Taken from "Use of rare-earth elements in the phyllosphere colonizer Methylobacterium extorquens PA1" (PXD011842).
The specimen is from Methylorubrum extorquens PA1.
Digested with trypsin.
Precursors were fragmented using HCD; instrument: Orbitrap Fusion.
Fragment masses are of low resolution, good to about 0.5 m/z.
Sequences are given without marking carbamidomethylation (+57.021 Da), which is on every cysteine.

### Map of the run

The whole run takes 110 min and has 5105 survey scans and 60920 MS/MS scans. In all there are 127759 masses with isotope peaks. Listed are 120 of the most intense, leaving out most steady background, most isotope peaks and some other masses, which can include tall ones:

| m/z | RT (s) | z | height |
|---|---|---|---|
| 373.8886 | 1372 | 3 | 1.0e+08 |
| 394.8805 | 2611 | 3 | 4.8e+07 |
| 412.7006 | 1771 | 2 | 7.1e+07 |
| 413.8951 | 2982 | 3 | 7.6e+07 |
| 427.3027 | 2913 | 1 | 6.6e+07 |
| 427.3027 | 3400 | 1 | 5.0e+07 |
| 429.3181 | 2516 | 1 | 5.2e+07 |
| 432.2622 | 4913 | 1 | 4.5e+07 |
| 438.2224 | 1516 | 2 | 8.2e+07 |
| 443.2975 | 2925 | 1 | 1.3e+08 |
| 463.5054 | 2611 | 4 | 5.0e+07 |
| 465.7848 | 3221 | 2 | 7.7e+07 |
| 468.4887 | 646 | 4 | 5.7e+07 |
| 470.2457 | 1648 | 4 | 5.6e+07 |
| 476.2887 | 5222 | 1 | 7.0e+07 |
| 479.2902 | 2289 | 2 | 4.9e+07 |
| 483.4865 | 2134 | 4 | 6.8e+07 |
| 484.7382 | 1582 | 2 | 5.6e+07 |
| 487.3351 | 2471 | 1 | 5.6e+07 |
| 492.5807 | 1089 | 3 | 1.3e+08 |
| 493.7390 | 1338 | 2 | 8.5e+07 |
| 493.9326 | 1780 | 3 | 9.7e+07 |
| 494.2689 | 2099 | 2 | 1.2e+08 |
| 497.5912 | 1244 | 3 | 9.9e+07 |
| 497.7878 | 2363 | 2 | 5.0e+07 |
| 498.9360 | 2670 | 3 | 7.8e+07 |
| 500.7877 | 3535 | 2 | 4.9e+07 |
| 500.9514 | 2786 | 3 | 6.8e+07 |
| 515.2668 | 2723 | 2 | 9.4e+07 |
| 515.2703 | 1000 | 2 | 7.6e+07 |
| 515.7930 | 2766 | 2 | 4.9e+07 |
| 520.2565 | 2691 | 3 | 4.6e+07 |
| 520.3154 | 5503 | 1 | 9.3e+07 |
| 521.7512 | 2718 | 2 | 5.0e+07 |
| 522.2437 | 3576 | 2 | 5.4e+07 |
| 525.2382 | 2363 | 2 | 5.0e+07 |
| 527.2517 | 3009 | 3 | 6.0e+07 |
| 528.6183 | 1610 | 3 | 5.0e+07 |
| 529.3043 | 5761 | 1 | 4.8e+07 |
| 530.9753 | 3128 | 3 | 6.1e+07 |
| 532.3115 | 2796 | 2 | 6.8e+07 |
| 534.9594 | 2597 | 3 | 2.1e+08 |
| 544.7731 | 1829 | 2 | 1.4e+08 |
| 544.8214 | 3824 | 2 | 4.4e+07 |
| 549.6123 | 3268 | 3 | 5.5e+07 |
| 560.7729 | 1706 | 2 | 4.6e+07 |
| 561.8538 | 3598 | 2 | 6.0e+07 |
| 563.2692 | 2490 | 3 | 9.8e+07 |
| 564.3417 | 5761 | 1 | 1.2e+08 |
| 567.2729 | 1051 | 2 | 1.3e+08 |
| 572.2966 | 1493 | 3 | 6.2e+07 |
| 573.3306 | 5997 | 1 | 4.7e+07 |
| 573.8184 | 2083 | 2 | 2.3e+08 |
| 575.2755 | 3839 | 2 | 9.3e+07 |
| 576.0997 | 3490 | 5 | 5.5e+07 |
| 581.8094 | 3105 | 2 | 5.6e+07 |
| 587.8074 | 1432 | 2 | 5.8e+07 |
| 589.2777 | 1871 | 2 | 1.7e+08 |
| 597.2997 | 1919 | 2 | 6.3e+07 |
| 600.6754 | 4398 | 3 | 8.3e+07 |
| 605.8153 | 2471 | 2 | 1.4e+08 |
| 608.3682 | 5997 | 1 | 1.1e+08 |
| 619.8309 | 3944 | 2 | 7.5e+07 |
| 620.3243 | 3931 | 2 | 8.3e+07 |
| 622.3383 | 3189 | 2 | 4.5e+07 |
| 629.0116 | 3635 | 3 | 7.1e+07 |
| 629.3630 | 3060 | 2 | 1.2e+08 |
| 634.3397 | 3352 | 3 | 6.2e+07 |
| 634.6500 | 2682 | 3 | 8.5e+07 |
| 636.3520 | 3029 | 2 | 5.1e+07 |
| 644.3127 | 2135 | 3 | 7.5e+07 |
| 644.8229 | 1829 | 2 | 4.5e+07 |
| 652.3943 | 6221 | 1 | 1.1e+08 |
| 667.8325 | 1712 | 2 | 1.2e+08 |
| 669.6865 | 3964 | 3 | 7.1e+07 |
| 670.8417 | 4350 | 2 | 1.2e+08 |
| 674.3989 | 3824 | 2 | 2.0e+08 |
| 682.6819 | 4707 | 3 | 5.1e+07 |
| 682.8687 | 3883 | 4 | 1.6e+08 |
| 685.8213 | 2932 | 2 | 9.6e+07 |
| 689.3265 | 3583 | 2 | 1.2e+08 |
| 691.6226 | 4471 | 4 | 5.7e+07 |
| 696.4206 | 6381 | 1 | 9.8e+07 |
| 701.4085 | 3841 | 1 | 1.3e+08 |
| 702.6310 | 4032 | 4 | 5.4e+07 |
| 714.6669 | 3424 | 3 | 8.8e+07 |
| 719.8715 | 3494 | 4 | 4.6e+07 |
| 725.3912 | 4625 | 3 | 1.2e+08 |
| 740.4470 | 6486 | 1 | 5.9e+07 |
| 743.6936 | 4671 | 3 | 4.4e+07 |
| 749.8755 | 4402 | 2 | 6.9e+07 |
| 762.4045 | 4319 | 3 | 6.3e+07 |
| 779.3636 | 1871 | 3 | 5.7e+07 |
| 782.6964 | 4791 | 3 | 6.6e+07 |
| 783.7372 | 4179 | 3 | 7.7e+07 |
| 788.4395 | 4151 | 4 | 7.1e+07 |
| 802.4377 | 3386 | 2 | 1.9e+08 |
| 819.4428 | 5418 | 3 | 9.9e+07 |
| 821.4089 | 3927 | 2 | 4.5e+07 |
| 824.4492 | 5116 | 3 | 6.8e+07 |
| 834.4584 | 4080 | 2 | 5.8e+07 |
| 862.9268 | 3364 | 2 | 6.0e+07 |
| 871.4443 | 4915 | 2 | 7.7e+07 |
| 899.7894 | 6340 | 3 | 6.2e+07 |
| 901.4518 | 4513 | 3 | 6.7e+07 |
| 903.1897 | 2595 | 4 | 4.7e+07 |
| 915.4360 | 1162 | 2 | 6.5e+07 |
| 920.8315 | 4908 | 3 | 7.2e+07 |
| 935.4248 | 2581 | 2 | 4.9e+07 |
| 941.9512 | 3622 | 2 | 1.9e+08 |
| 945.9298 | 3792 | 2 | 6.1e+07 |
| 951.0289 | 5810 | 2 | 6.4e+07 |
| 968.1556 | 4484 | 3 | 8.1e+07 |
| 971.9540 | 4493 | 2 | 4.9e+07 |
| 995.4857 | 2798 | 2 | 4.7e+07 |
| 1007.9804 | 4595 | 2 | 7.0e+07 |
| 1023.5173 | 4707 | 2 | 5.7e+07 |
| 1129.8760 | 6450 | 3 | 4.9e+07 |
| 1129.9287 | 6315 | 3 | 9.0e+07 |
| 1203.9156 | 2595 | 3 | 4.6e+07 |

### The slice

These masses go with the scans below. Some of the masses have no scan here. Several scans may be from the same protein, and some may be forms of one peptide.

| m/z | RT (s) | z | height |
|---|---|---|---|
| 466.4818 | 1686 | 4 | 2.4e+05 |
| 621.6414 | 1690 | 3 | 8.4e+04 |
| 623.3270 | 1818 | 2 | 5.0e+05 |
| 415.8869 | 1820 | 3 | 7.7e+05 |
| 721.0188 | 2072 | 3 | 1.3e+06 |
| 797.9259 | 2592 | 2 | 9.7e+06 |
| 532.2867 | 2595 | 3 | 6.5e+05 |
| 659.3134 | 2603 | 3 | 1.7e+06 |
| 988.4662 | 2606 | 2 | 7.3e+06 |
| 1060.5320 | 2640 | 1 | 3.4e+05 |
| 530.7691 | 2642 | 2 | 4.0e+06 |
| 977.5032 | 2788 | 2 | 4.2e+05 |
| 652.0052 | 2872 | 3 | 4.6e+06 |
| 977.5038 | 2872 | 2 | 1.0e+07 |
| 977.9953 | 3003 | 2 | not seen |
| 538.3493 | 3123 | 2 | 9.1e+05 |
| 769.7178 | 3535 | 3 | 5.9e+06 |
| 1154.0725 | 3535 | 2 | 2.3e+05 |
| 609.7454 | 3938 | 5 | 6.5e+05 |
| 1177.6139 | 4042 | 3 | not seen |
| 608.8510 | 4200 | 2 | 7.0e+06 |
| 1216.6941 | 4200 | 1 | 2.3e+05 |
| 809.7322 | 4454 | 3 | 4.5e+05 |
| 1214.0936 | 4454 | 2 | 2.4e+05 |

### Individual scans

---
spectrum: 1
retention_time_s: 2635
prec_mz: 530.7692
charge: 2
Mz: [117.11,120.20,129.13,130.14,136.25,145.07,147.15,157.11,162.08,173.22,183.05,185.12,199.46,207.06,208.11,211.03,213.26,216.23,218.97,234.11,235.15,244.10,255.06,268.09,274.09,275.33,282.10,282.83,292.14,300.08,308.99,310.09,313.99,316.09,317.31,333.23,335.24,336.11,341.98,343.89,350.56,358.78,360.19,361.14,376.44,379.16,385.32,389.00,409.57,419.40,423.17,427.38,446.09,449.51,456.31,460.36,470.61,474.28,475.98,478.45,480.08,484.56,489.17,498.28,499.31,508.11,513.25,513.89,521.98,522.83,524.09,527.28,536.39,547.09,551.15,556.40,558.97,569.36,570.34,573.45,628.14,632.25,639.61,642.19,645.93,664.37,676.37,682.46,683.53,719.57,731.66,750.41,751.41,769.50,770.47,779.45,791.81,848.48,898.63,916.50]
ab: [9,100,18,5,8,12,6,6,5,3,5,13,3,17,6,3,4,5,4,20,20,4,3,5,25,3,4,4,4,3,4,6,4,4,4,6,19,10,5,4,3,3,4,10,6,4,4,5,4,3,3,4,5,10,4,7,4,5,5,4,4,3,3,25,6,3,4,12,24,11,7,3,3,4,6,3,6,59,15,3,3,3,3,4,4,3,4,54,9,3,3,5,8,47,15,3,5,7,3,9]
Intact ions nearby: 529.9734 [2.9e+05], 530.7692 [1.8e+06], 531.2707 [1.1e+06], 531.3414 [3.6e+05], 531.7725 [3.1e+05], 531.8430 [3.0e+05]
Peak annotations:
120.20,imm(F)
569.36,y_5
682.46,y_6
769.50,y_7
274.09,b_3-H2O
498.28,y_4
521.98,p-H2O^2+
234.11,y_2
335.24,y_3
129.13,y_1-H2O
570.34,y_5 isotope
770.47,y_7 isotope
145.07,b_2
361.14,b_4-H2O
117.11,a_2
916.50,y_8
683.53,y_6 isotope
751.41,y_7-H2O
147.15,y_1
499.31,y_4 isotope
474.28,b_5-H2O
292.14,b_3
379.16,b_4
664.37,y_6-H2O
Likeliest peptide: GSFSLAYTSK
How sure: confident, 99%
Protein: DUF3224 domain-containing protein (BK022_11170, A0A1S1P5R9, Methylorubrum extorquens)

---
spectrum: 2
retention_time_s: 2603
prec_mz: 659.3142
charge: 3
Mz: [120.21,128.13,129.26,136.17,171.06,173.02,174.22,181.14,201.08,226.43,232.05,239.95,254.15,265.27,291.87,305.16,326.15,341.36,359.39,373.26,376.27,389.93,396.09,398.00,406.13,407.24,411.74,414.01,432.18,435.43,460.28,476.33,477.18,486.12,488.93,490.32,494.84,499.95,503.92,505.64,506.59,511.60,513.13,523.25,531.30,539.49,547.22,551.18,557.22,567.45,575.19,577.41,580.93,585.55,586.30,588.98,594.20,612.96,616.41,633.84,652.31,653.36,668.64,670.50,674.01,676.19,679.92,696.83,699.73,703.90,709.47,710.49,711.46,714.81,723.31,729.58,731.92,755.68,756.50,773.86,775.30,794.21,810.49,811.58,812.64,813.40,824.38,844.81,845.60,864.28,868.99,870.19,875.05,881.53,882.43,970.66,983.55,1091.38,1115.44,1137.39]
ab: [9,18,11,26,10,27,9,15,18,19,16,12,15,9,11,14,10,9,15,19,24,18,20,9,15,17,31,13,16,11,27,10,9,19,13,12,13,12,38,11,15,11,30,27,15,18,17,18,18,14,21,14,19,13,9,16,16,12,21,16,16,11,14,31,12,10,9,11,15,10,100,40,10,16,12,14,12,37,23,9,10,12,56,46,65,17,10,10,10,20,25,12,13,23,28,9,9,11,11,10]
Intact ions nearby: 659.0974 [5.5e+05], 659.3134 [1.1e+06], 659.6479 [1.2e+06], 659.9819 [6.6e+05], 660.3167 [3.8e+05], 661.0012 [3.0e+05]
Peak annotations:
709.47,y_7
810.49,y_8
710.49,y_7 isotope
503.92,b_10-H2O^2+
411.74,b_8^2+
513.13,b_10^2+
136.17,imm(Y)
376.27,y_4
881.53,y_9
373.26,b_4
652.31,y_6
531.30,b_6
305.16,y_3
723.31,y_14^2+
120.21,imm(F)
773.86,y_15^2+
Likeliest peptide: VTATGTYQDSAATGEFAGTK
How sure: confident, 99%
Protein: DUF3224 domain-containing protein (BK022_11170, A0A1S1P5R9, Methylorubrum extorquens)

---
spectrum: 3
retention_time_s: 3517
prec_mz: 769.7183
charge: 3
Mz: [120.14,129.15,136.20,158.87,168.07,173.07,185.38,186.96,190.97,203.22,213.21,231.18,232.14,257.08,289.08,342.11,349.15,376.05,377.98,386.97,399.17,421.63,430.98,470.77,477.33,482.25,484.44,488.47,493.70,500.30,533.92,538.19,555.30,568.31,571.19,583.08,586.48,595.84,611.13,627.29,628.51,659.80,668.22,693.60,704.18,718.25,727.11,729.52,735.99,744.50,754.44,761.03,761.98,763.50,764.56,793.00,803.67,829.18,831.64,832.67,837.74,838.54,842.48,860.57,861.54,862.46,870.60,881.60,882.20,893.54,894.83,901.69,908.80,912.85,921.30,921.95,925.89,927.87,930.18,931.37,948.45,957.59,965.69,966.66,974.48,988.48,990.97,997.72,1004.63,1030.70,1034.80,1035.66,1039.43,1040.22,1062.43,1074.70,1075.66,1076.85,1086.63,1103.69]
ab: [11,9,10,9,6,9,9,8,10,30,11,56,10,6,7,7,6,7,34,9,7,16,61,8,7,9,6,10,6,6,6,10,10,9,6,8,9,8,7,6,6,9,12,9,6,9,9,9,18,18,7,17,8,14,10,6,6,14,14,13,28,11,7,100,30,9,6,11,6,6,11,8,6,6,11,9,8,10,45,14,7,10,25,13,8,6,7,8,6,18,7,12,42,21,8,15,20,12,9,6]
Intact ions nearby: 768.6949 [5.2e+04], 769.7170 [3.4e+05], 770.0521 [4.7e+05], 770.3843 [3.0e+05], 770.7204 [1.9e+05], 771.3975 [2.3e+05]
Peak annotations:
860.57,y_8
430.98,y_8^2+
231.18,b_2
930.18,y_17^2+
1039.43,y_19^2+
861.54,y_8 isotope
203.22,a_2
837.74,y_15^2+
965.69,y_18^2+
744.50,y_14^2+
1074.70,y_10
763.50,y_7
668.22,b_12^2+
213.21,b_2-H2O
120.14,imm(F)
538.19,y_10^2+
901.69,y_16^2+
477.33,y_4
842.48,y_8-H2O
948.45,b_8
1103.69,y_20^2+
988.48,b_9-NH3
Likeliest peptide: TEFAGQWQGEVTLPGQTSSKR
How sure: confident, 99%
Protein: DUF3224 domain-containing protein (BK022_11170, A0A1S1P5R9, Methylorubrum extorquens)

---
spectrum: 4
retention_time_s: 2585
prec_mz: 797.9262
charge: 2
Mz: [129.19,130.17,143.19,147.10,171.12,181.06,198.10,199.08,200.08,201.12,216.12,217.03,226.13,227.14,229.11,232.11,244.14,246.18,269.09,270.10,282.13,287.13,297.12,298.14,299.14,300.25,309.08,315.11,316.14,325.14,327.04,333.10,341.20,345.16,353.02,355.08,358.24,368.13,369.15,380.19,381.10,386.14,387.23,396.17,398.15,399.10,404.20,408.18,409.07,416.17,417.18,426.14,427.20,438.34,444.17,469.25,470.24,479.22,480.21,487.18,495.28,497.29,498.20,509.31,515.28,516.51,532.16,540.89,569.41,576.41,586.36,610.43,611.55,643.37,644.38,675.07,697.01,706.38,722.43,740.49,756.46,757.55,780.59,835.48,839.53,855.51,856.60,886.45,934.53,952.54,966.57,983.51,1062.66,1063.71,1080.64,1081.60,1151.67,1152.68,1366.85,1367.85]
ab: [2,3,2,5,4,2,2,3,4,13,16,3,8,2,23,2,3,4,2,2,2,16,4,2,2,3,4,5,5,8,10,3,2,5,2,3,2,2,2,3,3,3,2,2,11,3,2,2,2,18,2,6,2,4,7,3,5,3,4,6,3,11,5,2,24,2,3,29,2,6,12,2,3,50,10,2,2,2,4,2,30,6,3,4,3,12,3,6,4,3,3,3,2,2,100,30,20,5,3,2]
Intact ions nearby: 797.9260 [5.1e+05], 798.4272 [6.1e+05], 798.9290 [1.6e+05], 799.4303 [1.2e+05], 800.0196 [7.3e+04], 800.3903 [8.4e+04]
Peak annotations:
1080.64,y_10
643.37,y_6
756.46,y_7
1081.60,y_10 isotope
540.89,y_10^2+
515.28,b_5
229.11,b_2
1151.67,y_11
416.17,a_4
201.12,a_2
855.51,y_8
586.36,y_5
497.29,b_5-H2O
644.38,y_6 isotope
444.17,b_4
487.18,a_5
426.14,b_4-H2O
576.41,y_11^2+
757.55,y_7 isotope
1152.68,y_11 isotope
147.10,y_1
316.14,b_3
246.18,y_2
722.43,b_7-H2O
934.53,b_9-H2O
856.60,y_8 isotope
952.54,b_9
983.51,y_9
1366.85,y_13
839.53,b_8
130.17,y_1-NH3
966.57,y_9-NH3
358.24,y_3-NH3
1367.85,y_13 isotope
1062.66,y_10-H2O
Likeliest peptide: VESQAPQVLGPNEVK
How sure: confident, 99%
Protein: DUF3224 domain-containing protein (BK022_11170, A0A1S1P5R9, Methylorubrum extorquens)

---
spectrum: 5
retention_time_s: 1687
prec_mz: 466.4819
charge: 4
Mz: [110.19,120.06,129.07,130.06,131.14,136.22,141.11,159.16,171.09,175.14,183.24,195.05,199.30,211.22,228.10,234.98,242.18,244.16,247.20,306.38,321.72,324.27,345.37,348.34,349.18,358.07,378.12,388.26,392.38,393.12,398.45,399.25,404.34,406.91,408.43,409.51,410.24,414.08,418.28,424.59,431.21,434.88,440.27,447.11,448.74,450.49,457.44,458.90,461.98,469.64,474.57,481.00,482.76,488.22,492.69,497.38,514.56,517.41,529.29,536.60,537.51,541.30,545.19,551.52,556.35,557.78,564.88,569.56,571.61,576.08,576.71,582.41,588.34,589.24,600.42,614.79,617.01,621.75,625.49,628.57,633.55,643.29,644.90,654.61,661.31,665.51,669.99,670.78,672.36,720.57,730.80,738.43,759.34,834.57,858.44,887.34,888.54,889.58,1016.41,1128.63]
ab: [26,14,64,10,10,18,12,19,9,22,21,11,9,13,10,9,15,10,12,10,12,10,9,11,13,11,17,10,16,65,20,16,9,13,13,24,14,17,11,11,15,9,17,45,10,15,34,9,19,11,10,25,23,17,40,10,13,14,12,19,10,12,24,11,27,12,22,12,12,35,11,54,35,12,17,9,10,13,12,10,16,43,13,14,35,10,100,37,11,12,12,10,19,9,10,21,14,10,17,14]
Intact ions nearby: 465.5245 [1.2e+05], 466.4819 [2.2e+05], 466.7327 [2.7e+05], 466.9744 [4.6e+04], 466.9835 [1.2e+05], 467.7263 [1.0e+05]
Peak annotations:
669.99,y_11^2+
393.12,y_3
447.11,y_11^3+
643.29,y_5
492.69,y_12^3+
588.34,y_15^3+
556.35,y_4
110.19,imm(H)
175.14,y_1
564.88,y_9^2+
887.34,y_7
159.16,b_2
136.22,imm(Y)
654.61,b_12^2+
1128.63,y_9
141.11,b_2-H2O
388.26,b_4
738.43,y_12^2+
Likeliest peptide: TGTQHPILKEDSYSMR
How sure: confident, 99%
Protein: TRAP transporter large permease protein (KEC54_08100, A0A2N9AV68, Methylorubrum extorquens)

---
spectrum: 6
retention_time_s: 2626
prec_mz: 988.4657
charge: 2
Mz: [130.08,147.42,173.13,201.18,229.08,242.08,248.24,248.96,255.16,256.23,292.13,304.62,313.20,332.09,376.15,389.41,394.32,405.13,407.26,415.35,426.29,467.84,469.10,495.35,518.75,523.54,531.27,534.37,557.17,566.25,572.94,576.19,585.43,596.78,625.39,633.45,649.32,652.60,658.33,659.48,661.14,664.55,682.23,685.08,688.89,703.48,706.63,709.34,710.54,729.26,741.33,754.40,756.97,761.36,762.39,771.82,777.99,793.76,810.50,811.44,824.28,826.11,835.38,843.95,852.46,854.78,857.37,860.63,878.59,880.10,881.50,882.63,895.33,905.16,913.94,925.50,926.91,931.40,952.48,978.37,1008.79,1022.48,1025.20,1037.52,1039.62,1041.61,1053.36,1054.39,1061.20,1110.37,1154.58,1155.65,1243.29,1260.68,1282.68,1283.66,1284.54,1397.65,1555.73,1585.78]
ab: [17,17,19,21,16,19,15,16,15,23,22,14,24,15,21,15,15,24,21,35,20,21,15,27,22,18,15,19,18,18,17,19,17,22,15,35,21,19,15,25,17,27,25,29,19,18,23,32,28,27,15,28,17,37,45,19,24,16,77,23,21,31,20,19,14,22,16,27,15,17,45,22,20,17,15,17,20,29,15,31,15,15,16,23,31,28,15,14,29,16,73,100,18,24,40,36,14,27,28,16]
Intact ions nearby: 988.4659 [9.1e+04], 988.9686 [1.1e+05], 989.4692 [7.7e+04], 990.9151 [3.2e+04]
The same neutral mass as scan 2, at another charge and at about the same time. The peaks in common include that scan's b_6, y_4, y_7, y_8 and y_9.
Peak annotations:
810.50,y_8
1154.58,y_12
881.50,y_9
1282.68,y_13
1283.66,y_13 isotope
709.34,y_7
1039.62,y_11
811.44,y_8 isotope
882.63,y_9 isotope
376.15,y_4
201.18,b_2
173.13,a_2
1585.78,y_16-H2O
531.27,b_6
952.48,y_10
248.24,y_2
Likeliest peptide: VTATGTYQDSAATGEFAGTK
How sure: confident, 99%
Protein: DUF3224 domain-containing protein (BK022_11170, A0A1S1P5R9, Methylorubrum extorquens)

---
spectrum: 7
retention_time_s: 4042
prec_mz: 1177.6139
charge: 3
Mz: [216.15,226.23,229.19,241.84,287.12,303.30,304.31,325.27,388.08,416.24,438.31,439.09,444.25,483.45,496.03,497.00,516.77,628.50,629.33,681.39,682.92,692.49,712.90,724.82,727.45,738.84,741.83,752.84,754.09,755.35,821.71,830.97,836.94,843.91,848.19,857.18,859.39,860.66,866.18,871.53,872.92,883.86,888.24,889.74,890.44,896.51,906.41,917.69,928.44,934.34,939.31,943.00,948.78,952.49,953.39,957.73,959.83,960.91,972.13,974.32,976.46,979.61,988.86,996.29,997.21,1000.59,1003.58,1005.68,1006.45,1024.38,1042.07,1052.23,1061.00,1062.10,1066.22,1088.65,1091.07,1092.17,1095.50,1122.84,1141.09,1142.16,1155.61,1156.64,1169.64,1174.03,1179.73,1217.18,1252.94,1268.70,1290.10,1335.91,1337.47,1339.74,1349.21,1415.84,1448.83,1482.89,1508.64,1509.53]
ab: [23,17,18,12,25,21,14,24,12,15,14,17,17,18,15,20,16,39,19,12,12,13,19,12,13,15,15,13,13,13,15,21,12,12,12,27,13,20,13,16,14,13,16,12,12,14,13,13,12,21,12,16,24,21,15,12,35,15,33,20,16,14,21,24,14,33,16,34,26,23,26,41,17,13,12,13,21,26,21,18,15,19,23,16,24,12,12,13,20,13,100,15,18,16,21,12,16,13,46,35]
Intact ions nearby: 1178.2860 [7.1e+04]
Peak annotations:
1290.10,y_26^2+
1508.64,y_30^2+
628.50,y_6
857.18,y_18^2+
1155.61,y_12 or y_23^2+
1024.38,b_19^2+
303.30,y_3
952.49,b_9
629.33,y_6 isotope
229.19,b_2
444.25,b_4
1448.83,b_14
953.39,b_9 isotope
1268.70,y_13
1088.65,b_11-H2O
Likeliest peptide: VESQAPQVLGPNEVKLQQTASGINTGPGTPLDGAR picked at isotope +1
How sure: possible, 45%
Protein: DUF3224 domain-containing protein (BK022_11170, A0A1S1P5R9, Methylorubrum extorquens), if the peptide is right

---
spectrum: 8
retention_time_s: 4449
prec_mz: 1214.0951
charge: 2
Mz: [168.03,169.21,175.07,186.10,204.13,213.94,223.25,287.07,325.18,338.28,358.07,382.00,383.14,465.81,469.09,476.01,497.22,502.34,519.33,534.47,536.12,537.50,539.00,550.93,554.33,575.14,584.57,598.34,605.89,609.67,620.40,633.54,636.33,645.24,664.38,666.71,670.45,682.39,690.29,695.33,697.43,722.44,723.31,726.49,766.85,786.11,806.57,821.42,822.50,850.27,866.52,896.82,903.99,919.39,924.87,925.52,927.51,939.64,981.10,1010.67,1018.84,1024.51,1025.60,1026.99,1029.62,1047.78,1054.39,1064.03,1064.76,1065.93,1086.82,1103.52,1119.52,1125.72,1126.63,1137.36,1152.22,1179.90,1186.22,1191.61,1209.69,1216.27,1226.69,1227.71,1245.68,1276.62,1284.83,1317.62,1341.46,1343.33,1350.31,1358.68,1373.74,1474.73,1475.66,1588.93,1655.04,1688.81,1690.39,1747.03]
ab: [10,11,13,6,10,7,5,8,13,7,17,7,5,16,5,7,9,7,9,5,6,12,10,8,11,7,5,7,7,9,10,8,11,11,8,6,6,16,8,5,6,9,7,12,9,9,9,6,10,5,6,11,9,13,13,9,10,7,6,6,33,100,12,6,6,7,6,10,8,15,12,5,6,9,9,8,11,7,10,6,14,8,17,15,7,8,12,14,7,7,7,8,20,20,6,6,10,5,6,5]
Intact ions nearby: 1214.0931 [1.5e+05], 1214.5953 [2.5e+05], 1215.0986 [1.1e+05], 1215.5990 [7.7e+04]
Peak annotations:
1024.51,y_10
1474.73,y_14
1373.74,y_13
358.07,b_4
1226.69,y_12
682.39,b_7
1227.71,y_12 isotope
1209.69,y_12-NH3
175.07,y_1
726.49,y_6
1025.60,y_10 isotope
554.33,b_6
822.50,b_9-H2O
1064.03,y_21^2+
927.51,y_9
1125.72,y_11
722.44,b_8-NH3
925.52,a_10
664.38,b_7-H2O
338.28,y_2
1475.66,y_14 isotope
1688.81,y_16
Likeliest peptide: N[Deamidated]GQGPVQGTITFTTPGGSTSSLYR
How sure: probable, 85%
Protein: DUF3224 domain-containing protein (BK022_11170, A0A1S1P5R9, Methylorubrum extorquens)

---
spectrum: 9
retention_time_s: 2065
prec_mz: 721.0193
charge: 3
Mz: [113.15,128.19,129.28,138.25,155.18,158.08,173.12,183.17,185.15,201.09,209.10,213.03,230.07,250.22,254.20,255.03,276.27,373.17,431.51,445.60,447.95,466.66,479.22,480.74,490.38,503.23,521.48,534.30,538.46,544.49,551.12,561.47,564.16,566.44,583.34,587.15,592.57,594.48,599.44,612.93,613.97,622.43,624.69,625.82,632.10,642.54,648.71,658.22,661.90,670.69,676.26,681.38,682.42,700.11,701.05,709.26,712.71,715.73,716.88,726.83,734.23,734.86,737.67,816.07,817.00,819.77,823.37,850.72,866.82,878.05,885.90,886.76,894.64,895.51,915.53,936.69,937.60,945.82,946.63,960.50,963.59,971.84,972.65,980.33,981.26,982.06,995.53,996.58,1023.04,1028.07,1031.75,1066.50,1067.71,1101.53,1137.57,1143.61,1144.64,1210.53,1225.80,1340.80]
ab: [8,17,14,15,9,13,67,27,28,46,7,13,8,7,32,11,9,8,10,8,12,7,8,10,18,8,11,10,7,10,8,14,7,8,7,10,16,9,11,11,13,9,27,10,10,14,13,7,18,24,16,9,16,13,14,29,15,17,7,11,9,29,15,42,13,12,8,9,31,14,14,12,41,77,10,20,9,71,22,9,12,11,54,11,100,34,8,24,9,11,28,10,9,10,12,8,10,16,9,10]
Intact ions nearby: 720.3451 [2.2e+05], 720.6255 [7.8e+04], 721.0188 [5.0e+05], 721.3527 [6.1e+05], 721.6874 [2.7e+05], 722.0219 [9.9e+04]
Against scan 2, this peptide measures about 185.12 Da heavier. The peaks in common include scan 2's b_4. Moved by the same mass: scan 2's y_3 to 490.38 (y_5 here), y_4 to 561.47 (y_6 here), y_7 to 894.64 (y_9 here), y_8 to 995.53 (y_10 here), y_9 to 1066.50 (y_11 here).
Peak annotations:
981.26,y_20^2+
945.82,y_19^2+
173.12,a_2
201.09,b_2
816.07,y_16^2+
894.64,y_9
254.20,b_3-H2O
866.82,y_17^2+
1031.75,y_21^2+
183.17,b_2-H2O
670.69,y_14^2+
490.38,y_5
561.47,y_6
1137.57,y_12
612.93,y_13^2+
544.49,y_16^3+ or y_6-NH3
915.53,b_19^2+
1066.50,y_11
373.17,b_4
995.53,y_10
Likeliest peptide: VTATGTYQDSAATGEFAGTKGK
How sure: confident, 99%
Protein: DUF3224 domain-containing protein (BK022_11170, A0A1S1P5R9, Methylorubrum extorquens)

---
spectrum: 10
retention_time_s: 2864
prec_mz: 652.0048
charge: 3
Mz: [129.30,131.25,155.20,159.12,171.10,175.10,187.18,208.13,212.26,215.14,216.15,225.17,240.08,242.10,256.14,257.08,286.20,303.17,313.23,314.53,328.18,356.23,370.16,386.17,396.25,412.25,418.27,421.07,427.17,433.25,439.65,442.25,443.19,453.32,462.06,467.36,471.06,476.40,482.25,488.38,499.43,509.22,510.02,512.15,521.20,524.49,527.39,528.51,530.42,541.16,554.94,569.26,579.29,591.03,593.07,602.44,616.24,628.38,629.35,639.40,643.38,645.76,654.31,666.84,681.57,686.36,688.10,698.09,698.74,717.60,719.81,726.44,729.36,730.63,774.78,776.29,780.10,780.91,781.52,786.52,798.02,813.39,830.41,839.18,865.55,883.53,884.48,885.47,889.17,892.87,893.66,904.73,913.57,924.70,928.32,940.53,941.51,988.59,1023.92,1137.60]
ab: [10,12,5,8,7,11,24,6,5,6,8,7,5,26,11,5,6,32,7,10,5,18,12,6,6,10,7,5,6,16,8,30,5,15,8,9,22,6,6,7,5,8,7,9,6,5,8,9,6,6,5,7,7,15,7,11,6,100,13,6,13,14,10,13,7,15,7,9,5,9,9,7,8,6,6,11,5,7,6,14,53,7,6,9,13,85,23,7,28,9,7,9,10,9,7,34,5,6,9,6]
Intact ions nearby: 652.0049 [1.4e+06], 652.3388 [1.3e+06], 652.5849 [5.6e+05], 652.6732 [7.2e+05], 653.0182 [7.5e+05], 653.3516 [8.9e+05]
Peak annotations:
628.38,y_6
883.53,y_9
940.53,y_10
303.17,y_3
442.25,y_9^2+
242.10,b_2
884.48,y_9 isotope
471.06,y_10^2+
453.32,b_4-H2O
686.36,b_7
786.52,y_8
370.16,b_3
175.10,y_1
913.57,b_9
527.39,b_11-H2O^2+
729.36,y_7
225.17,b_2-NH3
418.27,y_4
1137.60,y_12-H2O
286.20,y_3-NH3
781.52,b_8-H2O
521.20,y_11^2+
941.51,y_10 isotope
Likeliest peptide: LQQTASGINTGPGTPLDGAR
How sure: confident, 99%
Protein: DUF3224 domain-containing protein (BK022_11170, A0A1S1P5R9, Methylorubrum extorquens)

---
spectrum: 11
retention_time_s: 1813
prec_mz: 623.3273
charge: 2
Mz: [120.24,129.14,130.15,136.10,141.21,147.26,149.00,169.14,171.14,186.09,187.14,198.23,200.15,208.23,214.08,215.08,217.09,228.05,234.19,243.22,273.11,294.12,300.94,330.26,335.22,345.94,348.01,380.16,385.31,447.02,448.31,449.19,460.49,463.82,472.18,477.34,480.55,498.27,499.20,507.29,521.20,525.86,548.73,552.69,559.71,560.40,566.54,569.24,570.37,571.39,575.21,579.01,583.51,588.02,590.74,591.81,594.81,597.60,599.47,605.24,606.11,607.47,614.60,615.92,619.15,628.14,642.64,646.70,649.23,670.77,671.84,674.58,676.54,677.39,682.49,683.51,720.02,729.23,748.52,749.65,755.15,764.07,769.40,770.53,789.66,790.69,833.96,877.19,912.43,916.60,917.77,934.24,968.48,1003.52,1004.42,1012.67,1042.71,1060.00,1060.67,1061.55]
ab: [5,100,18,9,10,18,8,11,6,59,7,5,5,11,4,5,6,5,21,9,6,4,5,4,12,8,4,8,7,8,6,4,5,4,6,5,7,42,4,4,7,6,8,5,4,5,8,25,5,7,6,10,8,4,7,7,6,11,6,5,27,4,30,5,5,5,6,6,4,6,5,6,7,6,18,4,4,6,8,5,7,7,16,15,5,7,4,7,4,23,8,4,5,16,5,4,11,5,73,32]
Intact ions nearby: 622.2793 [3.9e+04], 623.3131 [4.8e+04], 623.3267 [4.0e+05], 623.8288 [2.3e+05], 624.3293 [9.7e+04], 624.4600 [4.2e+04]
Against scan 1, this peptide measures about 185.12 Da heavier. The peaks in common include that scan's y_1, y_2, y_3, y_4, y_5, y_6, y_7 and y_8. Moved by the same mass: that scan's b_2 to 330.26 (b_4 here), b_3 to 477.34 (b_5 here).
Peak annotations:
129.14,y_1-H2O
1060.67,y_10
186.09,b_2
498.27,y_4
1061.55,y_10 isotope
614.60,p-H2O^2+
569.24,y_5
916.60,y_8
234.19,y_2
147.26,y_1
682.49,y_6
769.40,y_7
1003.52,y_9
335.22,y_3
169.14,b_2-NH3
243.22,b_3
136.10,imm(Y)
748.52,b_8
917.77,y_8 isotope
1004.42,y_9 isotope
570.37,y_5 isotope
477.34,b_5
120.24,imm(F)
683.51,y_6 isotope
330.26,b_4
499.20,y_4 isotope
1012.67,b_10
Likeliest peptide: GKGSFSLAYTSK
How sure: confident, 99%
Protein: DUF3224 domain-containing protein (BK022_11170, A0A1S1P5R9, Methylorubrum extorquens)

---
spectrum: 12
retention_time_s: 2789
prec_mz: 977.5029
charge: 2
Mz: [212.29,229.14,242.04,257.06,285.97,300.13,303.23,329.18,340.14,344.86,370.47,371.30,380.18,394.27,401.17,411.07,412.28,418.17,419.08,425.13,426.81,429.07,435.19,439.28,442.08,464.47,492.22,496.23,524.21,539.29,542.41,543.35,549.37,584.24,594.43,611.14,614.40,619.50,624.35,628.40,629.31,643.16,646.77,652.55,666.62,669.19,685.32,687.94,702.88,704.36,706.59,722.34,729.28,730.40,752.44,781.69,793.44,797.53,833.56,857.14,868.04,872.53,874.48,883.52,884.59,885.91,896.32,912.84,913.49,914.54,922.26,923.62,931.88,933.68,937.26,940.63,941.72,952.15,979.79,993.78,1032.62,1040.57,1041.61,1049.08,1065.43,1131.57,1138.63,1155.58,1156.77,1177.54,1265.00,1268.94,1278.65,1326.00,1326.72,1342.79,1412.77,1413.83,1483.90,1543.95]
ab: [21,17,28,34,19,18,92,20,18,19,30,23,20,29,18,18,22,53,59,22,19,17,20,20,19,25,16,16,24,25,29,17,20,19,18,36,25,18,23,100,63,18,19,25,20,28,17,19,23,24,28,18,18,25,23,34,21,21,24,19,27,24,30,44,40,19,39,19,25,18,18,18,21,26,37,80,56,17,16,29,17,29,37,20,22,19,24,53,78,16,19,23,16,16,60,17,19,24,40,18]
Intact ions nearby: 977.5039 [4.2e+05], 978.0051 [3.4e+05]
The same neutral mass as scan 10, at another charge. Recurring here: that scan's b_3, b_9, y_3, y_4, y_6, y_7, y_9 and y_10.
Peak annotations:
628.40,y_6
303.23,y_3
940.63,y_10
1326.72,b_14
941.72,y_10 isotope
1155.58,y_12
418.17,y_4
883.52,y_9
1483.90,y_16
1041.61,y_11
370.47,b_3
542.41,b_5
242.04,b_2
913.49,b_9
524.21,b_5-H2O
1138.63,y_12-NH3
1412.77,y_15
857.14,y_18^2+
729.28,y_7
401.17,y_4-NH3
914.54,b_9 isotope
229.14,y_2-NH3
Likeliest peptide: LQQTASGINTGPGTPLDGAR
How sure: confident, 99%
Protein: DUF3224 domain-containing protein (BK022_11170, A0A1S1P5R9, Methylorubrum extorquens)

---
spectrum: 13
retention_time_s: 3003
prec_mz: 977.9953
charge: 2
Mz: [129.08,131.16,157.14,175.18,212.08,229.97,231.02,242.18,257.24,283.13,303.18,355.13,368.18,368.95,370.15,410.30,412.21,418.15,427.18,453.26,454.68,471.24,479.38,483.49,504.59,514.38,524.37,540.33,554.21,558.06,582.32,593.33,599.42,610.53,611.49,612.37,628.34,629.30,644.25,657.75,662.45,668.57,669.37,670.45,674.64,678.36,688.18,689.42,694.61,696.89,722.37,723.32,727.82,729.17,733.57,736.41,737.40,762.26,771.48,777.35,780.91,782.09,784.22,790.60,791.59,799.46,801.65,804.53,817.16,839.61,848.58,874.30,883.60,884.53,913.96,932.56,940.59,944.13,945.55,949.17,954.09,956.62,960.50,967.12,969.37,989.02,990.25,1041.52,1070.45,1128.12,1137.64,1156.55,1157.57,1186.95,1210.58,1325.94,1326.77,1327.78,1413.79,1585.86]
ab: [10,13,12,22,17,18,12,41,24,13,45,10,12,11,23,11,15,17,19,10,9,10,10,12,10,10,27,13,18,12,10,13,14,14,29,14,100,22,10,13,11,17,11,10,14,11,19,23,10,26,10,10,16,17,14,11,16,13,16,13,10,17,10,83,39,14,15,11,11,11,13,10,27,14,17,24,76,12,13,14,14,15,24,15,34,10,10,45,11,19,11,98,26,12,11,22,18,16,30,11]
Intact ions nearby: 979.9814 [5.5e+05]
Compared with scan 10, this peptide measures about 0.98 Da heavier. The peaks in common include scan 10's b_2, b_3, y_1, y_3, y_4, y_6, y_9 and y_10.
Peak annotations:
628.34,y_6
1156.55,y_12
940.59,y_10
1041.52,y_11
303.18,y_3
242.18,b_2
969.37,p-H2O^2+
1413.79,y_15
524.37,b_5-H2O
883.60,y_9
1157.57,y_12 isotope
370.15,b_3
629.30,b_6
175.18,y_1
418.15,y_4
771.48,a_8
884.53,y_9 isotope
799.46,b_8
157.14,y_1-H2O
1585.86,y_17
471.24,b_4
453.26,b_4-H2O
Likeliest peptide: LQQTASGIN[Deamidated]TGPGTPLDGAR
How sure: confident, 99%
Protein: DUF3224 domain-containing protein (BK022_11170, A0A1S1P5R9, Methylorubrum extorquens)

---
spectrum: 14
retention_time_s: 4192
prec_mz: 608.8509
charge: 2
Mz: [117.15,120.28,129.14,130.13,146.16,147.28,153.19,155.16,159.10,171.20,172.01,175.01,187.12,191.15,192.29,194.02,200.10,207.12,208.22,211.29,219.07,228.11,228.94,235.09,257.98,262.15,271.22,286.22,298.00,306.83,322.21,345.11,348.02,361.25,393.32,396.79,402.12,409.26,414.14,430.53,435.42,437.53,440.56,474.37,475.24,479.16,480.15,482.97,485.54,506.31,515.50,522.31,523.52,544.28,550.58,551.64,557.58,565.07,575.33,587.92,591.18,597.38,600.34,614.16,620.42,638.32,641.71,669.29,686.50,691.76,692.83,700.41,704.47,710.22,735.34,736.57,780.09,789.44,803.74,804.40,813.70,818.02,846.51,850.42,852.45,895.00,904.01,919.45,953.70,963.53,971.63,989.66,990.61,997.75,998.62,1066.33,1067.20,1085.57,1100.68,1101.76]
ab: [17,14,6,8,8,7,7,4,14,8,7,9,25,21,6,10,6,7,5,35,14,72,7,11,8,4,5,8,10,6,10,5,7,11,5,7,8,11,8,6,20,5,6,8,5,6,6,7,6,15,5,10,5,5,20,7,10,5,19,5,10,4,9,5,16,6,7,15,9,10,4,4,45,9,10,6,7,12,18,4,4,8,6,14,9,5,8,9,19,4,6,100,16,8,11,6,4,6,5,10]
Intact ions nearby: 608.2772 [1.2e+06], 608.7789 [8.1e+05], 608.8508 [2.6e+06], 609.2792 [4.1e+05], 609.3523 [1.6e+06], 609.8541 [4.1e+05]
Peak annotations:
989.66,y_8
228.11,b_2
704.47,y_6
211.29,b_2-NH3
575.33,y_5
803.74,y_7
990.61,y_8 isotope
159.10,imm(W)
361.25,y_3
686.50,y_6-H2O
414.14,b_3
474.37,y_4
130.13,y_1-NH3
971.63,y_8-H2O
200.10,a_2
129.14,y_1-H2O
1100.68,y_9-NH3
Likeliest peptide: VQWVETLTLK
How sure: confident, 99%
Protein: DUF3224 domain-containing protein (BK022_11170, A0A1S1P5R9, Methylorubrum extorquens)

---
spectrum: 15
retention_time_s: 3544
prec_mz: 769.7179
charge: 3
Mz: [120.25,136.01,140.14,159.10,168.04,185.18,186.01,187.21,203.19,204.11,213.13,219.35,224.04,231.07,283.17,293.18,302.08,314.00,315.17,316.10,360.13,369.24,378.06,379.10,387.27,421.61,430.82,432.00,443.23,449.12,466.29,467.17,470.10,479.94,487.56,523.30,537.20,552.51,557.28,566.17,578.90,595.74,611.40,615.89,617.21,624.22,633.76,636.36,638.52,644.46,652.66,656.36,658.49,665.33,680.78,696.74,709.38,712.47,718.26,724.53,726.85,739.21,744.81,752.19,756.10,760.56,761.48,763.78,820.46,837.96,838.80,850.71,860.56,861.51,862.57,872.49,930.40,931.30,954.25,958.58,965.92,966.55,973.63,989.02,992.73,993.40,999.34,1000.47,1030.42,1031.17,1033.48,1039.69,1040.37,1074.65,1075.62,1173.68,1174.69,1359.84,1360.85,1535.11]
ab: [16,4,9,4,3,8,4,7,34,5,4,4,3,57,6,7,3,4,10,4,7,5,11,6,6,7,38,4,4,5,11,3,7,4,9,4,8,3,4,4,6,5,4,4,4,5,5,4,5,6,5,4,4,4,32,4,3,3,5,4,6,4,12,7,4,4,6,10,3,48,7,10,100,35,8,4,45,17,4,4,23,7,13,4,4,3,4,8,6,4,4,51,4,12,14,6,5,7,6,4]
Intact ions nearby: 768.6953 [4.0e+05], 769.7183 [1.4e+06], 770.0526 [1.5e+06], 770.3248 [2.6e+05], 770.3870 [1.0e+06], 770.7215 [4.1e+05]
The same precursor as scan 3 and at about the same time. Shared peaks include scan 3's b_2, y_8, y_8^2+, y_10, y_14^2+ and y_18^2+.
Peak annotations:
860.56,y_8
231.07,b_2
930.40,y_17^2+ or b_8-H2O
430.82,y_8^2+
861.51,y_8 isotope
203.19,a_2
680.78,y_13^2+
965.92,y_18^2+
120.25,imm(F)
973.63,y_9
1074.65,y_10
744.81,y_14^2+
378.06,b_3
487.56,y_9^2+
1359.84,y_13
1360.85,y_13 isotope
1173.68,y_11
449.12,b_4
1174.69,y_11 isotope
213.13,b_2-H2O
724.53,b_13^2+
159.10,imm(W)
820.46,b_7
Likeliest peptide: TEFAGQWQGEVTLPGQTSSKR
How sure: confident, 99%
Protein: DUF3224 domain-containing protein (BK022_11170, A0A1S1P5R9, Methylorubrum extorquens)

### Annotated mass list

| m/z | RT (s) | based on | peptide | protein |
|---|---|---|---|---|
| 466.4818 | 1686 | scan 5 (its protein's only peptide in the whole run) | TGTQHPILKEDSYSMR | TRAP transporter large permease protein (A0A2N9AV68) (rests on one peptide) |
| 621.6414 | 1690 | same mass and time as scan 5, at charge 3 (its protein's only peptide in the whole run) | TGTQHPILKEDSYSMR | TRAP transporter large permease protein (A0A2N9AV68) (rests on one peptide) |
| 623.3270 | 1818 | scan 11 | GKGSFSLAYTSK | DUF3224 domain-containing protein (A0A1S1P5R9) |
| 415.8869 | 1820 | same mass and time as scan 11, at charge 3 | GKGSFSLAYTSK | DUF3224 domain-containing protein (A0A1S1P5R9) |
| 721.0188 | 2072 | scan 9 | VTATGTYQDSAATGEFAGTKGK | DUF3224 domain-containing protein (A0A1S1P5R9) |
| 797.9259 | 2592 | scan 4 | VESQAPQVLGPNEVK | DUF3224 domain-containing protein (A0A1S1P5R9) |
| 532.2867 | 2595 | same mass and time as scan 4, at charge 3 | VESQAPQVLGPNEVK | DUF3224 domain-containing protein (A0A1S1P5R9) |
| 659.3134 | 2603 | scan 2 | VTATGTYQDSAATGEFAGTK | DUF3224 domain-containing protein (A0A1S1P5R9) |
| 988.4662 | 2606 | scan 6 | VTATGTYQDSAATGEFAGTK | DUF3224 domain-containing protein (A0A1S1P5R9) |
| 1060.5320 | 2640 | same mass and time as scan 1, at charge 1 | GSFSLAYTSK | DUF3224 domain-containing protein (A0A1S1P5R9) |
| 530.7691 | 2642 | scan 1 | GSFSLAYTSK | DUF3224 domain-containing protein (A0A1S1P5R9) |
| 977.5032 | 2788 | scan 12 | LQQTASGINTGPGTPLDGAR | DUF3224 domain-containing protein (A0A1S1P5R9) |
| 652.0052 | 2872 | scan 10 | LQQTASGINTGPGTPLDGAR | DUF3224 domain-containing protein (A0A1S1P5R9) |
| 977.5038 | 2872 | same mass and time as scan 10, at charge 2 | LQQTASGINTGPGTPLDGAR | DUF3224 domain-containing protein (A0A1S1P5R9) |
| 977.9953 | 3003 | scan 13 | LQQTASGIN[Deamidated]TGPGTPLDGAR | DUF3224 domain-containing protein (A0A1S1P5R9) |
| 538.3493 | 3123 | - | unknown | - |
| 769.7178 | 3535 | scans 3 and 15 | TEFAGQWQGEVTLPGQTSSKR | DUF3224 domain-containing protein (A0A1S1P5R9) |
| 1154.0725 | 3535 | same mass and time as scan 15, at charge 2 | TEFAGQWQGEVTLPGQTSSKR | DUF3224 domain-containing protein (A0A1S1P5R9) |
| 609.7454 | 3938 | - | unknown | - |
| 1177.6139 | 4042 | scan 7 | VESQAPQVLGPNEVKLQQTASGINTGPGTPLDGAR picked at isotope +1 (only a guess) | DUF3224 domain-containing protein (A0A1S1P5R9), if the peptide is right |
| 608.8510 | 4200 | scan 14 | VQWVETLTLK | DUF3224 domain-containing protein (A0A1S1P5R9) |
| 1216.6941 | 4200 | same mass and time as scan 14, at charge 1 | VQWVETLTLK | DUF3224 domain-containing protein (A0A1S1P5R9) |
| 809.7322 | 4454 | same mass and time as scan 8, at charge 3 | N[Deamidated]GQGPVQGTITFTTPGGSTSSLYR | DUF3224 domain-containing protein (A0A1S1P5R9) |
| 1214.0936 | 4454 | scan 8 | N[Deamidated]GQGPVQGTITFTTPGGSTSSLYR | DUF3224 domain-containing protein (A0A1S1P5R9) |

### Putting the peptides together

- Scans 1, 2, 3, 4, 6, 8, 9, 10, 11, 12, 13, 14 and 15: 9 peptides of DUF3224 domain-containing protein (BK022_11170, A0A1S1P5R9, Methylorubrum extorquens). These scans cover residues 38-106 and 117-169 of its 169 residues. Scan 7 may belong here too.